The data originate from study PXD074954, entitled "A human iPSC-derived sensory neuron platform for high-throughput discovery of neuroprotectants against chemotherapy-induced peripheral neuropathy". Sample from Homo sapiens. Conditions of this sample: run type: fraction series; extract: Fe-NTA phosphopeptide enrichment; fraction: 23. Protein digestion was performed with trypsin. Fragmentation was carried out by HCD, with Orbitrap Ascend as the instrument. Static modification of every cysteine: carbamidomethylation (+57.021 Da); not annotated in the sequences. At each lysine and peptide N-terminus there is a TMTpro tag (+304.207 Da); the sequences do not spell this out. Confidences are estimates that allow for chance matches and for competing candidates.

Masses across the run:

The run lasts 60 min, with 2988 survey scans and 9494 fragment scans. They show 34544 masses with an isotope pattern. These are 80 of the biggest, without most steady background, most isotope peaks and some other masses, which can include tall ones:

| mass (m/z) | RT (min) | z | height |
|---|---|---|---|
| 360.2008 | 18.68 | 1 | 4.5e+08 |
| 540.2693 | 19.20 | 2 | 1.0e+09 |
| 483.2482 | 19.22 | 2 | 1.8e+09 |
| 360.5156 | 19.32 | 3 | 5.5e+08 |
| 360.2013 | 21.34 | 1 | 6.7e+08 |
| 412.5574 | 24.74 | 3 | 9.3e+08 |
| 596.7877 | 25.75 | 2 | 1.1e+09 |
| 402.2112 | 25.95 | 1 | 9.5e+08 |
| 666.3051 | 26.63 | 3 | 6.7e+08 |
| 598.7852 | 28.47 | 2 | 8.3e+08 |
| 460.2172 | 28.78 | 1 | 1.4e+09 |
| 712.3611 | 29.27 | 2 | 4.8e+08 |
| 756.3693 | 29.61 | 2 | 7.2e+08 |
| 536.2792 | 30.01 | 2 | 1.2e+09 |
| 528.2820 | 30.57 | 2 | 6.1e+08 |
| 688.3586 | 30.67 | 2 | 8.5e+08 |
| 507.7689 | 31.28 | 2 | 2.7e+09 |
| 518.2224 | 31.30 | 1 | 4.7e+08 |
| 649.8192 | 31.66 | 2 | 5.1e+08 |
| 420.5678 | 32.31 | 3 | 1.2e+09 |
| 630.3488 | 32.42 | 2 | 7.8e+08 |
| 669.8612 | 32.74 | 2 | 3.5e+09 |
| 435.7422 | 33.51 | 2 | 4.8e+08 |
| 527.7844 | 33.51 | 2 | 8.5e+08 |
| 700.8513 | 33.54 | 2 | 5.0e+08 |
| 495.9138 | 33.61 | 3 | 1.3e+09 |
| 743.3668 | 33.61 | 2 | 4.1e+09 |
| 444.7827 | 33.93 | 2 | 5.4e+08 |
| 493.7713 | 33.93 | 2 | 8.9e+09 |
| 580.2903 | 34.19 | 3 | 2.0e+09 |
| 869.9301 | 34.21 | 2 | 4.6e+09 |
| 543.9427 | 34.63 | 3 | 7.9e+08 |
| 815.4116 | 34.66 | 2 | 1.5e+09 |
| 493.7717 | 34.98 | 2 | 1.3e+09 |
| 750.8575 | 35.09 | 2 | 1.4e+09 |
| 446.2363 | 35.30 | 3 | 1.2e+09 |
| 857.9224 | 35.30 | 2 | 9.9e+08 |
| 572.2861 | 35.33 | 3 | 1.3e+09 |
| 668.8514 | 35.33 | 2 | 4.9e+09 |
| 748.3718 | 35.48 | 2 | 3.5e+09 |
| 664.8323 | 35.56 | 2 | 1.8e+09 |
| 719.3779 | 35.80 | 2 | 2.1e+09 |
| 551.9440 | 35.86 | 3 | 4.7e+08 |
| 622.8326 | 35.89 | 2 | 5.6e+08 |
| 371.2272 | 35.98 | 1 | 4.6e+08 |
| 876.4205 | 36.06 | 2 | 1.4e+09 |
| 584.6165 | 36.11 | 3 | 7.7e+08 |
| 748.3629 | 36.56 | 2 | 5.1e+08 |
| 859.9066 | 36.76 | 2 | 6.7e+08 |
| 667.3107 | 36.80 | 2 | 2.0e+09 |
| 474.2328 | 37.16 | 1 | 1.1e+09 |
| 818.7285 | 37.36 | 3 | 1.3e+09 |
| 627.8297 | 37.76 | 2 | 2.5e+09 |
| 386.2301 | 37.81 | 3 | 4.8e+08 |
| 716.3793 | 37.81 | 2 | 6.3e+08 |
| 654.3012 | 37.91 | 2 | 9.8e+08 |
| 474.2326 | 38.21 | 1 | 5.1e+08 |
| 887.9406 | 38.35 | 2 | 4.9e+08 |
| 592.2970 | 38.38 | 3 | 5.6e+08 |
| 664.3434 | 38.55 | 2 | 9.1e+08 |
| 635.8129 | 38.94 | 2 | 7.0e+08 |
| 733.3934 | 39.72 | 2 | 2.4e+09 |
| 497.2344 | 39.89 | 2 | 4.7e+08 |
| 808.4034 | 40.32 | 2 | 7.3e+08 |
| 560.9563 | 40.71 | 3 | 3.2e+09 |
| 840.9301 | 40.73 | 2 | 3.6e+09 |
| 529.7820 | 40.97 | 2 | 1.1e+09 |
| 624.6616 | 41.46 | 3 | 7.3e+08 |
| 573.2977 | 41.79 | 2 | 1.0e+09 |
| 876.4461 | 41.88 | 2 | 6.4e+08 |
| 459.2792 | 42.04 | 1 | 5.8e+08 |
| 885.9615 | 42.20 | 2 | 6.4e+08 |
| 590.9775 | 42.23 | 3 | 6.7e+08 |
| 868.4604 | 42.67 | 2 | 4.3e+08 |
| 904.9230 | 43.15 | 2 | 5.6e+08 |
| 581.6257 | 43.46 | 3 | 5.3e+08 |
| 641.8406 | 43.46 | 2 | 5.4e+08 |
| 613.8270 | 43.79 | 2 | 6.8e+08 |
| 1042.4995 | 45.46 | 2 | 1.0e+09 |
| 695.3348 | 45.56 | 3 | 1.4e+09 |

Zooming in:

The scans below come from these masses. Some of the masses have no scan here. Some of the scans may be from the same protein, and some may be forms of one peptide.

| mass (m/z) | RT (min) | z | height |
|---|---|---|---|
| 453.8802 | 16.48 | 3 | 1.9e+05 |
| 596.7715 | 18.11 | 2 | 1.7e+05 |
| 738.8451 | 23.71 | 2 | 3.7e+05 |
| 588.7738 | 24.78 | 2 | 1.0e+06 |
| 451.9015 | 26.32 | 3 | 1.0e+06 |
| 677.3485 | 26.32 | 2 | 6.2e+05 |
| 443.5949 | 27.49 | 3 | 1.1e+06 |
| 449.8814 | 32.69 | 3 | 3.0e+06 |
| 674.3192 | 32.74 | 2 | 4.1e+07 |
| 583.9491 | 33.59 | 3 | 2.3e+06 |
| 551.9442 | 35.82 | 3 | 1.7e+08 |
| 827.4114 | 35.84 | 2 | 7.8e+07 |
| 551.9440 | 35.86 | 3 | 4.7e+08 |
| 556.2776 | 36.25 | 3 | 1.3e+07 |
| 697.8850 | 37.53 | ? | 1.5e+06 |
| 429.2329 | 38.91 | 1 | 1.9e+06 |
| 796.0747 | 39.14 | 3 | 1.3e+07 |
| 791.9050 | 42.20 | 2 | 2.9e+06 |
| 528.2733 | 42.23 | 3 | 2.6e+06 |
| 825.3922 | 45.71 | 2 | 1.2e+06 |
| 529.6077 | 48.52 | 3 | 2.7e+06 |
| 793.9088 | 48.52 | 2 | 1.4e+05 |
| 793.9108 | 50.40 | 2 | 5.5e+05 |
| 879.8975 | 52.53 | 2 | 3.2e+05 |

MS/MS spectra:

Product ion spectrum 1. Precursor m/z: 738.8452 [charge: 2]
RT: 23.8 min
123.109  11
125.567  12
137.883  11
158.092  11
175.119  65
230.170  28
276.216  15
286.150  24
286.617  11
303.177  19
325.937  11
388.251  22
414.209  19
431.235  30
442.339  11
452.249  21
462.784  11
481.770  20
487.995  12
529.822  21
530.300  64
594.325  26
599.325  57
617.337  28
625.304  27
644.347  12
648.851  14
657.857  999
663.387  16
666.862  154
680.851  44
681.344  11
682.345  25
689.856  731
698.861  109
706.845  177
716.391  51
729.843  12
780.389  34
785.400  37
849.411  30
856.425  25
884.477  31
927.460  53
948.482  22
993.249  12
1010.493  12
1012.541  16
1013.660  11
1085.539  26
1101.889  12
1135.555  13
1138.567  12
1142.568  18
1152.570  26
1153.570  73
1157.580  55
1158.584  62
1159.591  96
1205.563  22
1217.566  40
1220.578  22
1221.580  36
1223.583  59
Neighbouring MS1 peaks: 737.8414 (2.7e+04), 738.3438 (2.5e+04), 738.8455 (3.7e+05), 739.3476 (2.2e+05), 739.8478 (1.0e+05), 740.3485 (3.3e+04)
Rank 1: M(+15.99)AAADS(+79.97)VQQR (0.99)
Protein: Serine/arginine repetitive matrix protein 1 (SRRM1, Q8IYB3)
Fragment assignments:
mz,ion
175.119,y1+
303.177,y2+
431.235,y3+
530.300,y4+
452.249,b1+
594.325,b3+
780.389,b5+
158.092,y1-NH3+
286.150,y2-NH3+
414.209,y3-NH3+
599.325,y5-H3PO4+
856.425,y8-H3PO4+
927.460,y9-H3PO4+
716.391,b5-CH4SO+
849.411,b6-H3PO4+
948.482,b7-H3PO4+
689.856,prec-H3PO4++
706.845,prec-CH4SO++
729.843,prec-H2O++

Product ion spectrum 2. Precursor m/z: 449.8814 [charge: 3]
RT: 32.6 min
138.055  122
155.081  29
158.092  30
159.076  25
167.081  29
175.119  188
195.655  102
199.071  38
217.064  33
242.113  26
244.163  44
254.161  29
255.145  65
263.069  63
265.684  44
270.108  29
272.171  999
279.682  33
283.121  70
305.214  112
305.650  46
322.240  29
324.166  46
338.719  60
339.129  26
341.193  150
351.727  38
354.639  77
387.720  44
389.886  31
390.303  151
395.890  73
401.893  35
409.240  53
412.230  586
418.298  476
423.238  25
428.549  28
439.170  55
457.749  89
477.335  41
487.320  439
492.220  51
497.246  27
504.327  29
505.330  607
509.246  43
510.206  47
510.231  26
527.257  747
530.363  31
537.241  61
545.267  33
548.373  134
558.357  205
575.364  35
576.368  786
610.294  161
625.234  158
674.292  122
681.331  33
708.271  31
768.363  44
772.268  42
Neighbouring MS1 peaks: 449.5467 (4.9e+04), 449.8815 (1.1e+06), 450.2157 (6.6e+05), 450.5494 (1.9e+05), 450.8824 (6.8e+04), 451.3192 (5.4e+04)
Rank 1: ISAM(+15.99)DAS(+79.97)PR (0.99)
Protein: 1-phosphatidylinositol 3-phosphate 5-kinase (PIKFYVE, Q9Y2I7)
Fragment assignments:
mz,ion
175.119,y1+
272.171,y2+
439.170,y3+
510.206,y4+
625.234,y5+
772.268,y6+
418.298,b1+
505.330,b2+
576.368,b3+
158.092,y1-NH3+
254.161,y2-H2O+
255.145,y2-NH3+
341.193,y3-H3PO4+
412.230,y4-H3PO4+
527.257,y5-H3PO4+
674.292,y6-H3PO4+
708.271,y6-CH4SO+
487.320,b2-H2O+
558.357,b3-H2O+
390.303,a1+
477.335,a2+
548.373,a3+
428.549,prec-CH4SO+++
159.076,int(SA)
263.069,int(M(+15.99)D)
305.214,intact tag

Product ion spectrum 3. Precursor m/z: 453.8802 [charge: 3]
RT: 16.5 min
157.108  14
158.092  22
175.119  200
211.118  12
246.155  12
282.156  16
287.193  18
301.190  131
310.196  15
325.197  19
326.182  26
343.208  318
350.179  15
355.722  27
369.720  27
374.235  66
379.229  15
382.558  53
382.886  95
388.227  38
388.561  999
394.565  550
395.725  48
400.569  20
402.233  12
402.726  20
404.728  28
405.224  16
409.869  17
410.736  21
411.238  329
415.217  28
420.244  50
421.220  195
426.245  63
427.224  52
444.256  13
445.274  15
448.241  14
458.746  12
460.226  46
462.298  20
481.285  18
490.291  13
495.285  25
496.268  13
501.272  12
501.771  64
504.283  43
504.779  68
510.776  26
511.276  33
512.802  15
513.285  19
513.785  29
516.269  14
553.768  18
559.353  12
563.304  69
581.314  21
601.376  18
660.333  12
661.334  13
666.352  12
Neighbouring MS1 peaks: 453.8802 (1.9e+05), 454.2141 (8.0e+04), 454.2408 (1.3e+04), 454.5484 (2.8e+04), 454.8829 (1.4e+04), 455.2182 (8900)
Rank 1: S(+79.97)ARHT(+79.97)PAR (0.99)
Protein: Transformer-2 protein homolog beta (TRA2B, P62995)
Fragment assignments:
mz,ion
175.119,y1+
246.155,y2+
343.208,y3+
350.179,b3++
157.108,y1-H2O+
158.092,y1-NH3+
325.197,y3-H2O+
326.182,y3-NH3+
426.245,y4-H3PO4+
563.304,y5-H3PO4+
282.156,y5-H3PO4++
395.725,y7-H3PO4++
445.274,b2-H3PO4+
601.376,b3-H3PO4+
301.190,b3-H3PO4++
369.720,b4-H3PO4++
460.226,b5-H3PO4++
421.220,prec-H3PO4+++

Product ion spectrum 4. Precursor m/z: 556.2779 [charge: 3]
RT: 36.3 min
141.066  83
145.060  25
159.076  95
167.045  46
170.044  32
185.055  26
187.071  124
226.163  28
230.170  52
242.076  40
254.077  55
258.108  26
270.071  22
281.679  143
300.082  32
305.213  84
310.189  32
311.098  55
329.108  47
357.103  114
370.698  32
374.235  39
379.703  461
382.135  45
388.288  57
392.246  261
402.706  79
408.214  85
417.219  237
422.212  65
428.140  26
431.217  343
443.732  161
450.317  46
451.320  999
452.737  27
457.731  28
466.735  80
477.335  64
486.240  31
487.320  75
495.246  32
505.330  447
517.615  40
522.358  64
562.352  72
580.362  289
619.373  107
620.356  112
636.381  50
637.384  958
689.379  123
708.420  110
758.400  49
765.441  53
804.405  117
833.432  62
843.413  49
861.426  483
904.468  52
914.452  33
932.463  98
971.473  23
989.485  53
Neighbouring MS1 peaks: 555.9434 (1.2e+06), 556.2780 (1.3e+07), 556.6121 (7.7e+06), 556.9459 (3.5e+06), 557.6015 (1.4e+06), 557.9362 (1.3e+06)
Rank 1: SLDS(+79.97)N(+0.98)GAGEK (0.90)
Protein: Bcl-2-like protein 13 (BCL2L13, Q9BXK5)
Fragment assignments:
mz,ion
451.320,y1+
226.163,y1++
580.362,y2+
637.384,y3+
708.420,y4+
765.441,y5+
392.246,b1+
505.330,b2+
620.356,b3+
562.352,y2-H2O+
281.679,y2-H2O++
619.373,y3-H2O+
310.189,y3-H2O++
487.320,b2-H2O+
689.379,b4-H3PO4+
804.405,b5-H3PO4+
861.426,b6-H3PO4+
932.463,b7-H3PO4+
989.485,b8-H3PO4+
477.335,a2+
159.076,int(GE-CO)
187.071,int(GE)
258.108,int(AGE)
305.213,intact tag

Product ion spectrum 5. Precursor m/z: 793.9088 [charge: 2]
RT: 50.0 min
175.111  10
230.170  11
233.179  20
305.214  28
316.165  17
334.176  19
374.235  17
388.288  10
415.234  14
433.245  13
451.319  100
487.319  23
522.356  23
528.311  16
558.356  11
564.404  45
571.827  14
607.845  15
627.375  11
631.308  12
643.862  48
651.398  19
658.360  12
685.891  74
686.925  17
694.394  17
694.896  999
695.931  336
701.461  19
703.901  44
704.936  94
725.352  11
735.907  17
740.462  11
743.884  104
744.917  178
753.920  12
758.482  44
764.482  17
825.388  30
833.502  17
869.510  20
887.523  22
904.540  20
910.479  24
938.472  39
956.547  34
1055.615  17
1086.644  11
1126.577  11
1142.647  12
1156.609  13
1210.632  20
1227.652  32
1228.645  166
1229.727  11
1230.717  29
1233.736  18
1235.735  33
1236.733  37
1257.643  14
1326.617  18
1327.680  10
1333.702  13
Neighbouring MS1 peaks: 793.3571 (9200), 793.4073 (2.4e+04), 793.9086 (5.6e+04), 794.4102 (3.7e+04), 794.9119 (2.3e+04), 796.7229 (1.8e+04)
Rank 1: S(+79.97)LAS(+79.97)IEAK (0.90)
Protein: Protein ITPRID2 (ITPRID2, P28290)
Fragment assignments:
mz,ion
451.319,y1+
522.356,y2+
651.398,y3+
764.482,y4+
374.235,y4-NH3++
833.502,y5-H3PO4+
904.540,y6-H3PO4+
487.319,b2-H3PO4+
558.356,b3-H3PO4+
725.352,b4-H3PO4+
744.917,prec-H3PO4++
305.214,intact tag

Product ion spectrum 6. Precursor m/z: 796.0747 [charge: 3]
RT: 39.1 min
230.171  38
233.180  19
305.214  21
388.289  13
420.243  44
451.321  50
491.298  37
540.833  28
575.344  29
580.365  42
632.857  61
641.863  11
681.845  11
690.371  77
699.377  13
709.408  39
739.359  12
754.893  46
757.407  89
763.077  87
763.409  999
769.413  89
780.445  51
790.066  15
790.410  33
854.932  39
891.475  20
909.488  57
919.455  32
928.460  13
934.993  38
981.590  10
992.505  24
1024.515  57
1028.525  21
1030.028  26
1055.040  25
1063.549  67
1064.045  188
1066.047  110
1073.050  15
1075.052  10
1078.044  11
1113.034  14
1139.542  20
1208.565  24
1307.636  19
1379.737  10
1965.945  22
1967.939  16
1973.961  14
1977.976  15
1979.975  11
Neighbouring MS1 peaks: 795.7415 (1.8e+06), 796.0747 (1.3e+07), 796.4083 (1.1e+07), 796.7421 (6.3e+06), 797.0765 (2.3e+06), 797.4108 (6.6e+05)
Rank 1: unknown

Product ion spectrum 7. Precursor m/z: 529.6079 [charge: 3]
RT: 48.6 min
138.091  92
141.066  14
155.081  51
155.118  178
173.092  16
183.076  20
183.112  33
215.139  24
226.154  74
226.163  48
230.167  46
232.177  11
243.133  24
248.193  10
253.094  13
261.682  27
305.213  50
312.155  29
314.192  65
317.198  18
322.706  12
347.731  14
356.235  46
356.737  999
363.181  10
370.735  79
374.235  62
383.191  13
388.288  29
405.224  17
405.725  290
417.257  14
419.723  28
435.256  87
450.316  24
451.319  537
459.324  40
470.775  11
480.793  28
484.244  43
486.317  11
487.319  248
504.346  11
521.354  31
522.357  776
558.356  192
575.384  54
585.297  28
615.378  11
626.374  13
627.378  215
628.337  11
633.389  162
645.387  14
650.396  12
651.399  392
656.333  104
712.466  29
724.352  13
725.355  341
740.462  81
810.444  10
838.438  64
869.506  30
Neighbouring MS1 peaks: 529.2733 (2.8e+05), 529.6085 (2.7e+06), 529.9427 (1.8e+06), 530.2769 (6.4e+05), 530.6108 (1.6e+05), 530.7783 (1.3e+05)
The same neutral mass as scan 5, in a different charge state. Recurring here: scan 5's y1+, y2+ and y3+.
Rank 1: S(+79.97)LAS(+79.97)IEAK (0.99)
Protein: Protein ITPRID2 (ITPRID2, P28290)
Fragment assignments:
mz,ion
451.319,y1+
226.163,y1++
522.357,y2+
261.682,y2++
651.399,y3+
585.297,b2+
656.333,b3+
504.346,y2-H2O+
633.389,y3-H2O+
317.198,y3-H2O++
374.235,y4-NH3++
417.257,y5-H3PO4++
487.319,b2-H3PO4+
558.356,b3-H3PO4+
725.355,b4-H3PO4+
838.438,b5-H3PO4+
628.337,a3+
215.139,int(IE-CO)
243.133,int(IE)
305.213,intact tag

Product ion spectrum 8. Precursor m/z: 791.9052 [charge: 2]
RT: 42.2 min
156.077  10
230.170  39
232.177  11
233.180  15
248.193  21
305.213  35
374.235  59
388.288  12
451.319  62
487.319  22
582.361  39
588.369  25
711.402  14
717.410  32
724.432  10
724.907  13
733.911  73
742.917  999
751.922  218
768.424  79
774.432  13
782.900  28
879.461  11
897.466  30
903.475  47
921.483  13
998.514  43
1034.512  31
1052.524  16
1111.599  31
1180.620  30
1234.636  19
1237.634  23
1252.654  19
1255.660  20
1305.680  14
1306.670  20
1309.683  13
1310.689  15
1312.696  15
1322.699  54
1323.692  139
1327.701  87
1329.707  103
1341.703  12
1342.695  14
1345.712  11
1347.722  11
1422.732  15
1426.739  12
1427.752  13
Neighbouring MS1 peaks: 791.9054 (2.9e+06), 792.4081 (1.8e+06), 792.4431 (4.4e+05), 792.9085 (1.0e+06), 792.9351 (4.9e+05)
Rank 1: S(+79.97)LTEGEMK (0.99)
Protein: SAM and SH3 domain-containing protein 1 (SASH1, O94885)
Fragment assignments:
mz,ion
451.319,y1+
582.361,y2+
711.402,y3+
768.424,y4+
897.466,y5+
998.514,y6+
1111.599,y7+
879.461,y5-H2O+
487.319,b2-H3PO4+
588.369,b3-H3PO4+
717.410,b4-H3PO4+
774.432,b5-H3PO4+
903.475,b6-H3PO4+
1034.512,b7-H3PO4+
742.917,prec-H3PO4++
782.900,prec-H2O++
305.213,intact tag

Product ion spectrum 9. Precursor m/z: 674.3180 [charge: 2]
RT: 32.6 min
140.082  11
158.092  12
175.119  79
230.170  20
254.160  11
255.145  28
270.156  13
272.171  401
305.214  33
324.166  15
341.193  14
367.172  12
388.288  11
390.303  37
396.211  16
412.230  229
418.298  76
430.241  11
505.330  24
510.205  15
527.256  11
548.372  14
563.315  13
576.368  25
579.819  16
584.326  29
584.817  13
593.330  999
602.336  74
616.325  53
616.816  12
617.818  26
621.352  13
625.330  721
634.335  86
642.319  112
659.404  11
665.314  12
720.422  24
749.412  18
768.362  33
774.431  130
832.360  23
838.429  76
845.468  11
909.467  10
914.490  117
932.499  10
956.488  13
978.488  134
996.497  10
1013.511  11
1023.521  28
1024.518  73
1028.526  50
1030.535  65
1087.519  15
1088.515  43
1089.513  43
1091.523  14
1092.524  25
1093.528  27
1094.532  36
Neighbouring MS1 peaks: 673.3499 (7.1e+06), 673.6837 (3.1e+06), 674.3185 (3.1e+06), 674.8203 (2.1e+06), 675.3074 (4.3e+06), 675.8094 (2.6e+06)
The same neutral mass as scan 2, at another charge and at about the same time. Recurring here: that scan's b1+, b2+, b3+, y1+, y2+ and y4+.
Rank 1: ISAM(+15.99)DAS(+79.97)PR (0.99)
Protein: 1-phosphatidylinositol 3-phosphate 5-kinase (PIKFYVE, Q9Y2I7)
Fragment assignments:
mz,ion
175.119,y1+
272.171,y2+
510.205,y4+
418.298,b1+
505.330,b2+
576.368,b3+
838.429,b5+
909.467,b6+
158.092,y1-NH3+
254.160,y2-H2O+
255.145,y2-NH3+
341.193,y3-H3PO4+
412.230,y4-H3PO4+
527.256,y5-H3PO4+
832.360,y8-H3PO4+
659.404,b4-CH4SO+
774.431,b5-CH4SO+
845.468,b6-CH4SO+
978.488,b7-H3PO4+
390.303,a1+
548.372,a3+
625.330,prec-H3PO4++
642.319,prec-CH4SO++
665.314,prec-H2O++
305.214,intact tag

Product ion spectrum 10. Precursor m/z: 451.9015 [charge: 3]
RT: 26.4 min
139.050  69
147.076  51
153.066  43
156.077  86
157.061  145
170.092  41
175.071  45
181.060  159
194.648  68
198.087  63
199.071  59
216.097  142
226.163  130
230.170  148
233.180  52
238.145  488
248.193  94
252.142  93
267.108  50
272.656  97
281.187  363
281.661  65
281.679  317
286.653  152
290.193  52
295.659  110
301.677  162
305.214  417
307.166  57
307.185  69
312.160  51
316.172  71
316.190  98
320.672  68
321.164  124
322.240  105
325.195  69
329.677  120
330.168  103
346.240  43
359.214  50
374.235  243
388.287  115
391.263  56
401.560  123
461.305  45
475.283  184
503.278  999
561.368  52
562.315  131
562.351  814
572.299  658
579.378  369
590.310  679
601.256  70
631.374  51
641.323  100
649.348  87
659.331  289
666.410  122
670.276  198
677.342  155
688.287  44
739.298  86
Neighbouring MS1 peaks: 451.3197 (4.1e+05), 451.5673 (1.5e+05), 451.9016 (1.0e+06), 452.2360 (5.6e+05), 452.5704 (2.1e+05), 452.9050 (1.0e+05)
Rank 1: S(+79.97)TDSGAK (0.95)
Protein: Zinc finger ZZ-type and EF-hand domain-containing protein 1 (ZZEF1, O43149)
Fragment assignments:
mz,ion
226.163,y1++
579.378,y3+
290.193,y3++
666.410,y4+
688.287,b3+
561.368,y3-H2O+
562.351,y3-NH3+
281.679,y3-NH3++
325.195,y4-NH3++
475.283,b2-H3PO4+
590.310,b3-H3PO4+
670.276,b3-H2O+
677.342,b4-H3PO4+
198.087,int(SGA-H2O)
216.097,int(SGA)
305.214,intact tag

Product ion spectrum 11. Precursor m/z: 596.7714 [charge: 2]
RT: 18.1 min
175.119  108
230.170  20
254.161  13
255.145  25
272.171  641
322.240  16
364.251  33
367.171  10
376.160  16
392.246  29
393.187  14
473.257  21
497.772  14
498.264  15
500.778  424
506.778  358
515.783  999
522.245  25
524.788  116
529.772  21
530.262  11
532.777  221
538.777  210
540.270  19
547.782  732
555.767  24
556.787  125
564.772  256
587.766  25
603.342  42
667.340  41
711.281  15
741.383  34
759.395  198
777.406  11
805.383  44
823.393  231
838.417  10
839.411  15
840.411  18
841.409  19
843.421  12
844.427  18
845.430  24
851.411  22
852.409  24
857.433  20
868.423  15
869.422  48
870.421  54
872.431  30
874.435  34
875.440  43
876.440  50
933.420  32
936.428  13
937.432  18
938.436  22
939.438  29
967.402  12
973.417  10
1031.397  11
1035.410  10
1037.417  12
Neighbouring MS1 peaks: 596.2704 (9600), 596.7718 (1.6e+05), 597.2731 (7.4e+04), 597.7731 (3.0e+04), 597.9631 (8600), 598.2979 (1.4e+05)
Rank 1: SM(+15.99)QSS(+79.97)PR (0.95)
Protein: Ankyrin repeat domain-containing protein 31 (ANKRD31, Q8N7Z5) (or a close relative)
Fragment assignments:
mz,ion
175.119,y1+
272.171,y2+
392.246,b1+
667.340,b3+
254.161,y2-H2O+
255.145,y2-NH3+
603.342,b3-CH4SO+
823.393,b5-H3PO4+
364.251,a1+
547.782,prec-H3PO4++
564.772,prec-CH4SO++
587.766,prec-H2O++

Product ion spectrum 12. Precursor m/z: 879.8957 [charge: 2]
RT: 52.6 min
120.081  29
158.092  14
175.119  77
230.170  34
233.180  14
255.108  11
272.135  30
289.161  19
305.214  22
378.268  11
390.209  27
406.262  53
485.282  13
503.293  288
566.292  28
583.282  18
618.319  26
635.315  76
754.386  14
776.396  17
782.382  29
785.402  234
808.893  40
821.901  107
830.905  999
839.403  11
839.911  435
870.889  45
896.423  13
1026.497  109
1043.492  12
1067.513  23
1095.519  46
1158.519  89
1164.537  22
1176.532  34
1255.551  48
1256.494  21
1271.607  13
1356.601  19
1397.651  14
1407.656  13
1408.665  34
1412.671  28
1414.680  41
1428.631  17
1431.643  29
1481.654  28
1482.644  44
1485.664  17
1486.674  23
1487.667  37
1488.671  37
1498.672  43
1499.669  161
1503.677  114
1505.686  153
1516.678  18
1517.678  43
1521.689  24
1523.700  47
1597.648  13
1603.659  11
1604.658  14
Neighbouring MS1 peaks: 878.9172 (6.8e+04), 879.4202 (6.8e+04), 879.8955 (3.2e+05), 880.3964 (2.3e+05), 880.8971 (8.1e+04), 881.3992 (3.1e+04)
Rank 1: TCS(+79.97)FGGFDLTNR (0.99)
Protein: SAM and SH3 domain-containing protein 1 (SASH1, O94885)
Fragment assignments:
mz,ion
175.119,y1+
289.161,y2+
390.209,y3+
503.293,y4+
618.319,y5+
1026.497,y9+
406.262,b1+
566.292,b2+
1256.494,b8+
158.092,y1-NH3+
272.135,y2-NH3+
485.282,y4-H2O+
1095.519,y10-H3PO4+
1255.551,y11-H3PO4+
635.315,b3-H3PO4+
782.382,b4-H3PO4+
839.403,b5-H3PO4+
896.423,b6-H3PO4+
1043.492,b7-H3PO4+
1158.519,b8-H3PO4+
1271.607,b9-H3PO4+
378.268,a1+
830.905,prec-H3PO4++
870.889,prec-H2O++
120.081,imm. F
305.214,intact tag

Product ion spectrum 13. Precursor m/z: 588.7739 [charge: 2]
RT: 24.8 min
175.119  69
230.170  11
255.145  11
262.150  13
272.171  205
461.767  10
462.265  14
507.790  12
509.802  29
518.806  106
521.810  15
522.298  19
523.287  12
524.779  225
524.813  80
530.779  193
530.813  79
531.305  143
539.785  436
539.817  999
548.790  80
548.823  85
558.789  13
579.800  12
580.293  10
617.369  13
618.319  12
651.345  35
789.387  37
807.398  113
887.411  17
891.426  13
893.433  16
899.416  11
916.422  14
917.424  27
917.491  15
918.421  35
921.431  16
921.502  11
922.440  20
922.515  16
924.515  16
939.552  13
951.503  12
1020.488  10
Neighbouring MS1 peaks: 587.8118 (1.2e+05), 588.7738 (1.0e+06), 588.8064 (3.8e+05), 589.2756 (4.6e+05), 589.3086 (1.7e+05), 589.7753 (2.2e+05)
Against scan 11, the neutral mass is about 15.99 Da lighter. The peaks in common include that scan's y1+ and y2+. Shifted by that mass: that scan's b3+ to 651.345.
Rank 1: SMQSS(+79.97)PR (0.85) / SMQS(+79.97)SPR (0.10)
Same sequence; the site is what is uncertain.
Protein: Ankyrin repeat domain-containing protein 31 (ANKRD31, Q8N7Z5) (or a close relative)
Fragment assignments (top candidate):
mz,ion
175.119,y1+
272.171,y2+
523.287,b2+
651.345,b3+
255.145,y2-NH3+
807.398,b5-H3PO4+
539.785,prec-H3PO4++

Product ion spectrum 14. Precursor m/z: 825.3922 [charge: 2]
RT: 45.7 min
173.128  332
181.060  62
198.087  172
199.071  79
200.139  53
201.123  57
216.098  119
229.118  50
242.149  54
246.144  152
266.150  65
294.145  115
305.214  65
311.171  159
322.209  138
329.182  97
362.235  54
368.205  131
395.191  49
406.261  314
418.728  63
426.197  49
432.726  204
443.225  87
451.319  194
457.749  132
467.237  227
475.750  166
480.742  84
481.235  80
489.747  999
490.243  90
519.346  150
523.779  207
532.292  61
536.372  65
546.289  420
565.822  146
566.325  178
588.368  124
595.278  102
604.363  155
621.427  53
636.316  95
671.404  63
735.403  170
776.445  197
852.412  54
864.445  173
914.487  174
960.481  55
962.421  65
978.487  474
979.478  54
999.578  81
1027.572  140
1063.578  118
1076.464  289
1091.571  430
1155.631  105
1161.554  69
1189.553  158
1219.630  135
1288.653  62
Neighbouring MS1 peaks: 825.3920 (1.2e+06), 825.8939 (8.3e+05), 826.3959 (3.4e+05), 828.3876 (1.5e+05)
Rank 1: TLS(+79.97)M(+15.99)ENIQSLN (0.99)
Protein: ELKS/Rab6-interacting/CAST family member 1 (ERC1, Q8IUD2) (or a close relative)
Fragment assignments:
mz,ion
246.144,y2+
406.261,b1+
519.346,b2+
962.421,b5+
1076.464,b6+
1189.553,b7+
229.118,y2-NH3+
443.225,y4-H2O+
588.368,b3-H3PO4+
735.403,b4-H3PO4+
864.445,b5-H3PO4+
978.487,b6-H3PO4+
1091.571,b7-H3PO4+
1219.630,b8-H3PO4+
1161.554,a7+
311.171,int(IQS-H2O)
329.182,int(IQS)
305.214,intact tag

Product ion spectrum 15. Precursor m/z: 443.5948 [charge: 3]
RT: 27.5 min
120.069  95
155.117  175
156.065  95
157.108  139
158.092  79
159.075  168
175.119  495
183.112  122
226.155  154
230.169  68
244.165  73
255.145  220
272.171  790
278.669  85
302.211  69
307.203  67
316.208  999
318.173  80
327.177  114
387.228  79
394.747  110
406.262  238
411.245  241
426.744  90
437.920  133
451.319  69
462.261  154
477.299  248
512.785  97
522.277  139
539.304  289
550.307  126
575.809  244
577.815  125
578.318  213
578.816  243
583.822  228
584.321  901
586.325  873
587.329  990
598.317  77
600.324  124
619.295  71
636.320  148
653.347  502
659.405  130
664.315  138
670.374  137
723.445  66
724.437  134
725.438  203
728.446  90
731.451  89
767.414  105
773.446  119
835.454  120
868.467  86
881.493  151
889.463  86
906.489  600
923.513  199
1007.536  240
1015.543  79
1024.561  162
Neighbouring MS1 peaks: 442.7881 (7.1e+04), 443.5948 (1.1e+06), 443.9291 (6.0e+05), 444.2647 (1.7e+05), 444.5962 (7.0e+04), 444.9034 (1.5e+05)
Rank 1: TAS(-18.01)LNQRPR (0.85) / none of these (0.15)
Protein: Abl interactor 1 (ABI1, Q8IZP0)
Fragment assignments:
mz,ion
175.119,y1+
272.171,y2+
278.669,y4++
670.374,y5+
426.744,y7++
923.513,y8+
462.261,y8++
406.262,b1+
477.299,b2+
659.405,b4+
773.446,b5+
157.108,y1-H2O+
158.092,y1-NH3+
255.145,y2-NH3+
411.245,y3-NH3+
539.304,y4-NH3+
653.347,y5-NH3+
327.177,y5-NH3++
835.454,y7-NH3+
906.489,y8-NH3+
437.920,prec-NH3+++

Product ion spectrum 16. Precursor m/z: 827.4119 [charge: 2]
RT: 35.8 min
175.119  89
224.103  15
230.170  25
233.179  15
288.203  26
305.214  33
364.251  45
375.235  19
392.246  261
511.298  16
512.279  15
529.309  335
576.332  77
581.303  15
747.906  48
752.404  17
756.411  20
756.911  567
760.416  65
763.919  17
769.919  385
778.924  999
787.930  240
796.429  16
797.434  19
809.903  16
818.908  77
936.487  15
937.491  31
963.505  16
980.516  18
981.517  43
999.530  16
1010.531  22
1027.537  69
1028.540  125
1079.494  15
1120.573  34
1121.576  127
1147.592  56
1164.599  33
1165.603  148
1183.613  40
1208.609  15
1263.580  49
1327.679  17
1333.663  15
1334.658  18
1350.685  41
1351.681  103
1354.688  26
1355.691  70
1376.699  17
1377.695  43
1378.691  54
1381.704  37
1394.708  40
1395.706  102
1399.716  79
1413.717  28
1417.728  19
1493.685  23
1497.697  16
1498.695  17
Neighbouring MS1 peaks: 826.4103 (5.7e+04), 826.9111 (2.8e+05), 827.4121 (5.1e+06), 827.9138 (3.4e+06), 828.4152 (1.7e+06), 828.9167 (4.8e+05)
Rank 1: SPSPSPTS(+79.97)PGSLR (0.95)
Protein: Serine/threonine-protein kinase DCLK1 (DCLK1, O15075)
Fragment assignments:
mz,ion
175.119,y1+
288.203,y2+
375.235,y3+
529.309,y5+
392.246,b1+
576.332,b3+
760.416,b5+
511.298,y5-H2O+
512.279,y5-NH3+
796.429,y8-H3PO4+
980.516,y10-H3PO4+
1164.599,y12-H3PO4+
1027.537,b8-H3PO4+
364.251,a1+
305.214,intact tag

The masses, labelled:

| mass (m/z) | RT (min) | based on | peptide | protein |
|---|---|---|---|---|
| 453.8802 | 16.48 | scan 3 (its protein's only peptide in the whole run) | S(+79.97)ARHT(+79.97)PAR | TRA2B (rests on one peptide) |
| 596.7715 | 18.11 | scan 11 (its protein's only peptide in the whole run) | SM(+15.99)QSS(+79.97)PR | ANKRD31 (or a close relative) (rests on one peptide) |
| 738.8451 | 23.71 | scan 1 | M(+15.99)AAADS(+79.97)VQQR | SRRM1 |
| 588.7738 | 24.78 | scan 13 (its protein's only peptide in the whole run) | SMQSS(+79.97)PR (site uncertain) | ANKRD31 (or a close relative) (rests on one peptide) |
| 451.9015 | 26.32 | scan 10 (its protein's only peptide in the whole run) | S(+79.97)TDSGAK | ZZEF1 (rests on one peptide) |
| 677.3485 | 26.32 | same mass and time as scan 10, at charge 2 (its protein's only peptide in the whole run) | S(+79.97)TDSGAK | ZZEF1 (rests on one peptide) |
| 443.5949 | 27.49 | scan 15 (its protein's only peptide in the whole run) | TAS(-18.01)LNQRPR | ABI1 (rests on one peptide) |
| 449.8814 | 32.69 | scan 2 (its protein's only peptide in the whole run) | ISAM(+15.99)DAS(+79.97)PR | PIKFYVE (rests on one peptide) |
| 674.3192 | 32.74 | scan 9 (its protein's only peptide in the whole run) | ISAM(+15.99)DAS(+79.97)PR | PIKFYVE (rests on one peptide) |
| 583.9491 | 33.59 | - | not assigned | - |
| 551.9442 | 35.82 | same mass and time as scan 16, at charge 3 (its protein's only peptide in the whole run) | SPSPSPTS(+79.97)PGSLR | DCLK1 (rests on one peptide) |
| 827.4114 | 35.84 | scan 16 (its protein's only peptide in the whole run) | SPSPSPTS(+79.97)PGSLR | DCLK1 (rests on one peptide) |
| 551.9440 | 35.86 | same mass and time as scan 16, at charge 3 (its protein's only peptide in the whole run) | SPSPSPTS(+79.97)PGSLR | DCLK1 (rests on one peptide) |
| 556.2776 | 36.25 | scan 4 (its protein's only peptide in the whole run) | SLDS(+79.97)N(+0.98)GAGEK | BCL2L13 (rests on one peptide) |
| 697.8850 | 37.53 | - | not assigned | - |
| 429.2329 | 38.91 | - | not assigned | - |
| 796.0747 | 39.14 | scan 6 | not assigned | - |
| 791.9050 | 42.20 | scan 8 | S(+79.97)LTEGEMK | SASH1 |
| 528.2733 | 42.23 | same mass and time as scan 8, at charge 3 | S(+79.97)LTEGEMK | SASH1 |
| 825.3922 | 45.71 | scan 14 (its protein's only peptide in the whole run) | TLS(+79.97)M(+15.99)ENIQSLN | ERC1 (or a close relative) (rests on one peptide) |
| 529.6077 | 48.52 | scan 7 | S(+79.97)LAS(+79.97)IEAK | ITPRID2 |
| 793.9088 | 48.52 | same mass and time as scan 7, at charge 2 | S(+79.97)LAS(+79.97)IEAK | ITPRID2 |
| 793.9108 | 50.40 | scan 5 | S(+79.97)LAS(+79.97)IEAK | ITPRID2 |
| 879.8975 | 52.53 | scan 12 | TCS(+79.97)FGGFDLTNR | SASH1 |

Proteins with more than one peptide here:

- Scans 8 and 12: 2 peptides of SAM and SH3 domain-containing protein 1 (SASH1, O94885). These scans cover residues 387-394 and 405-416 of its 1247 residues.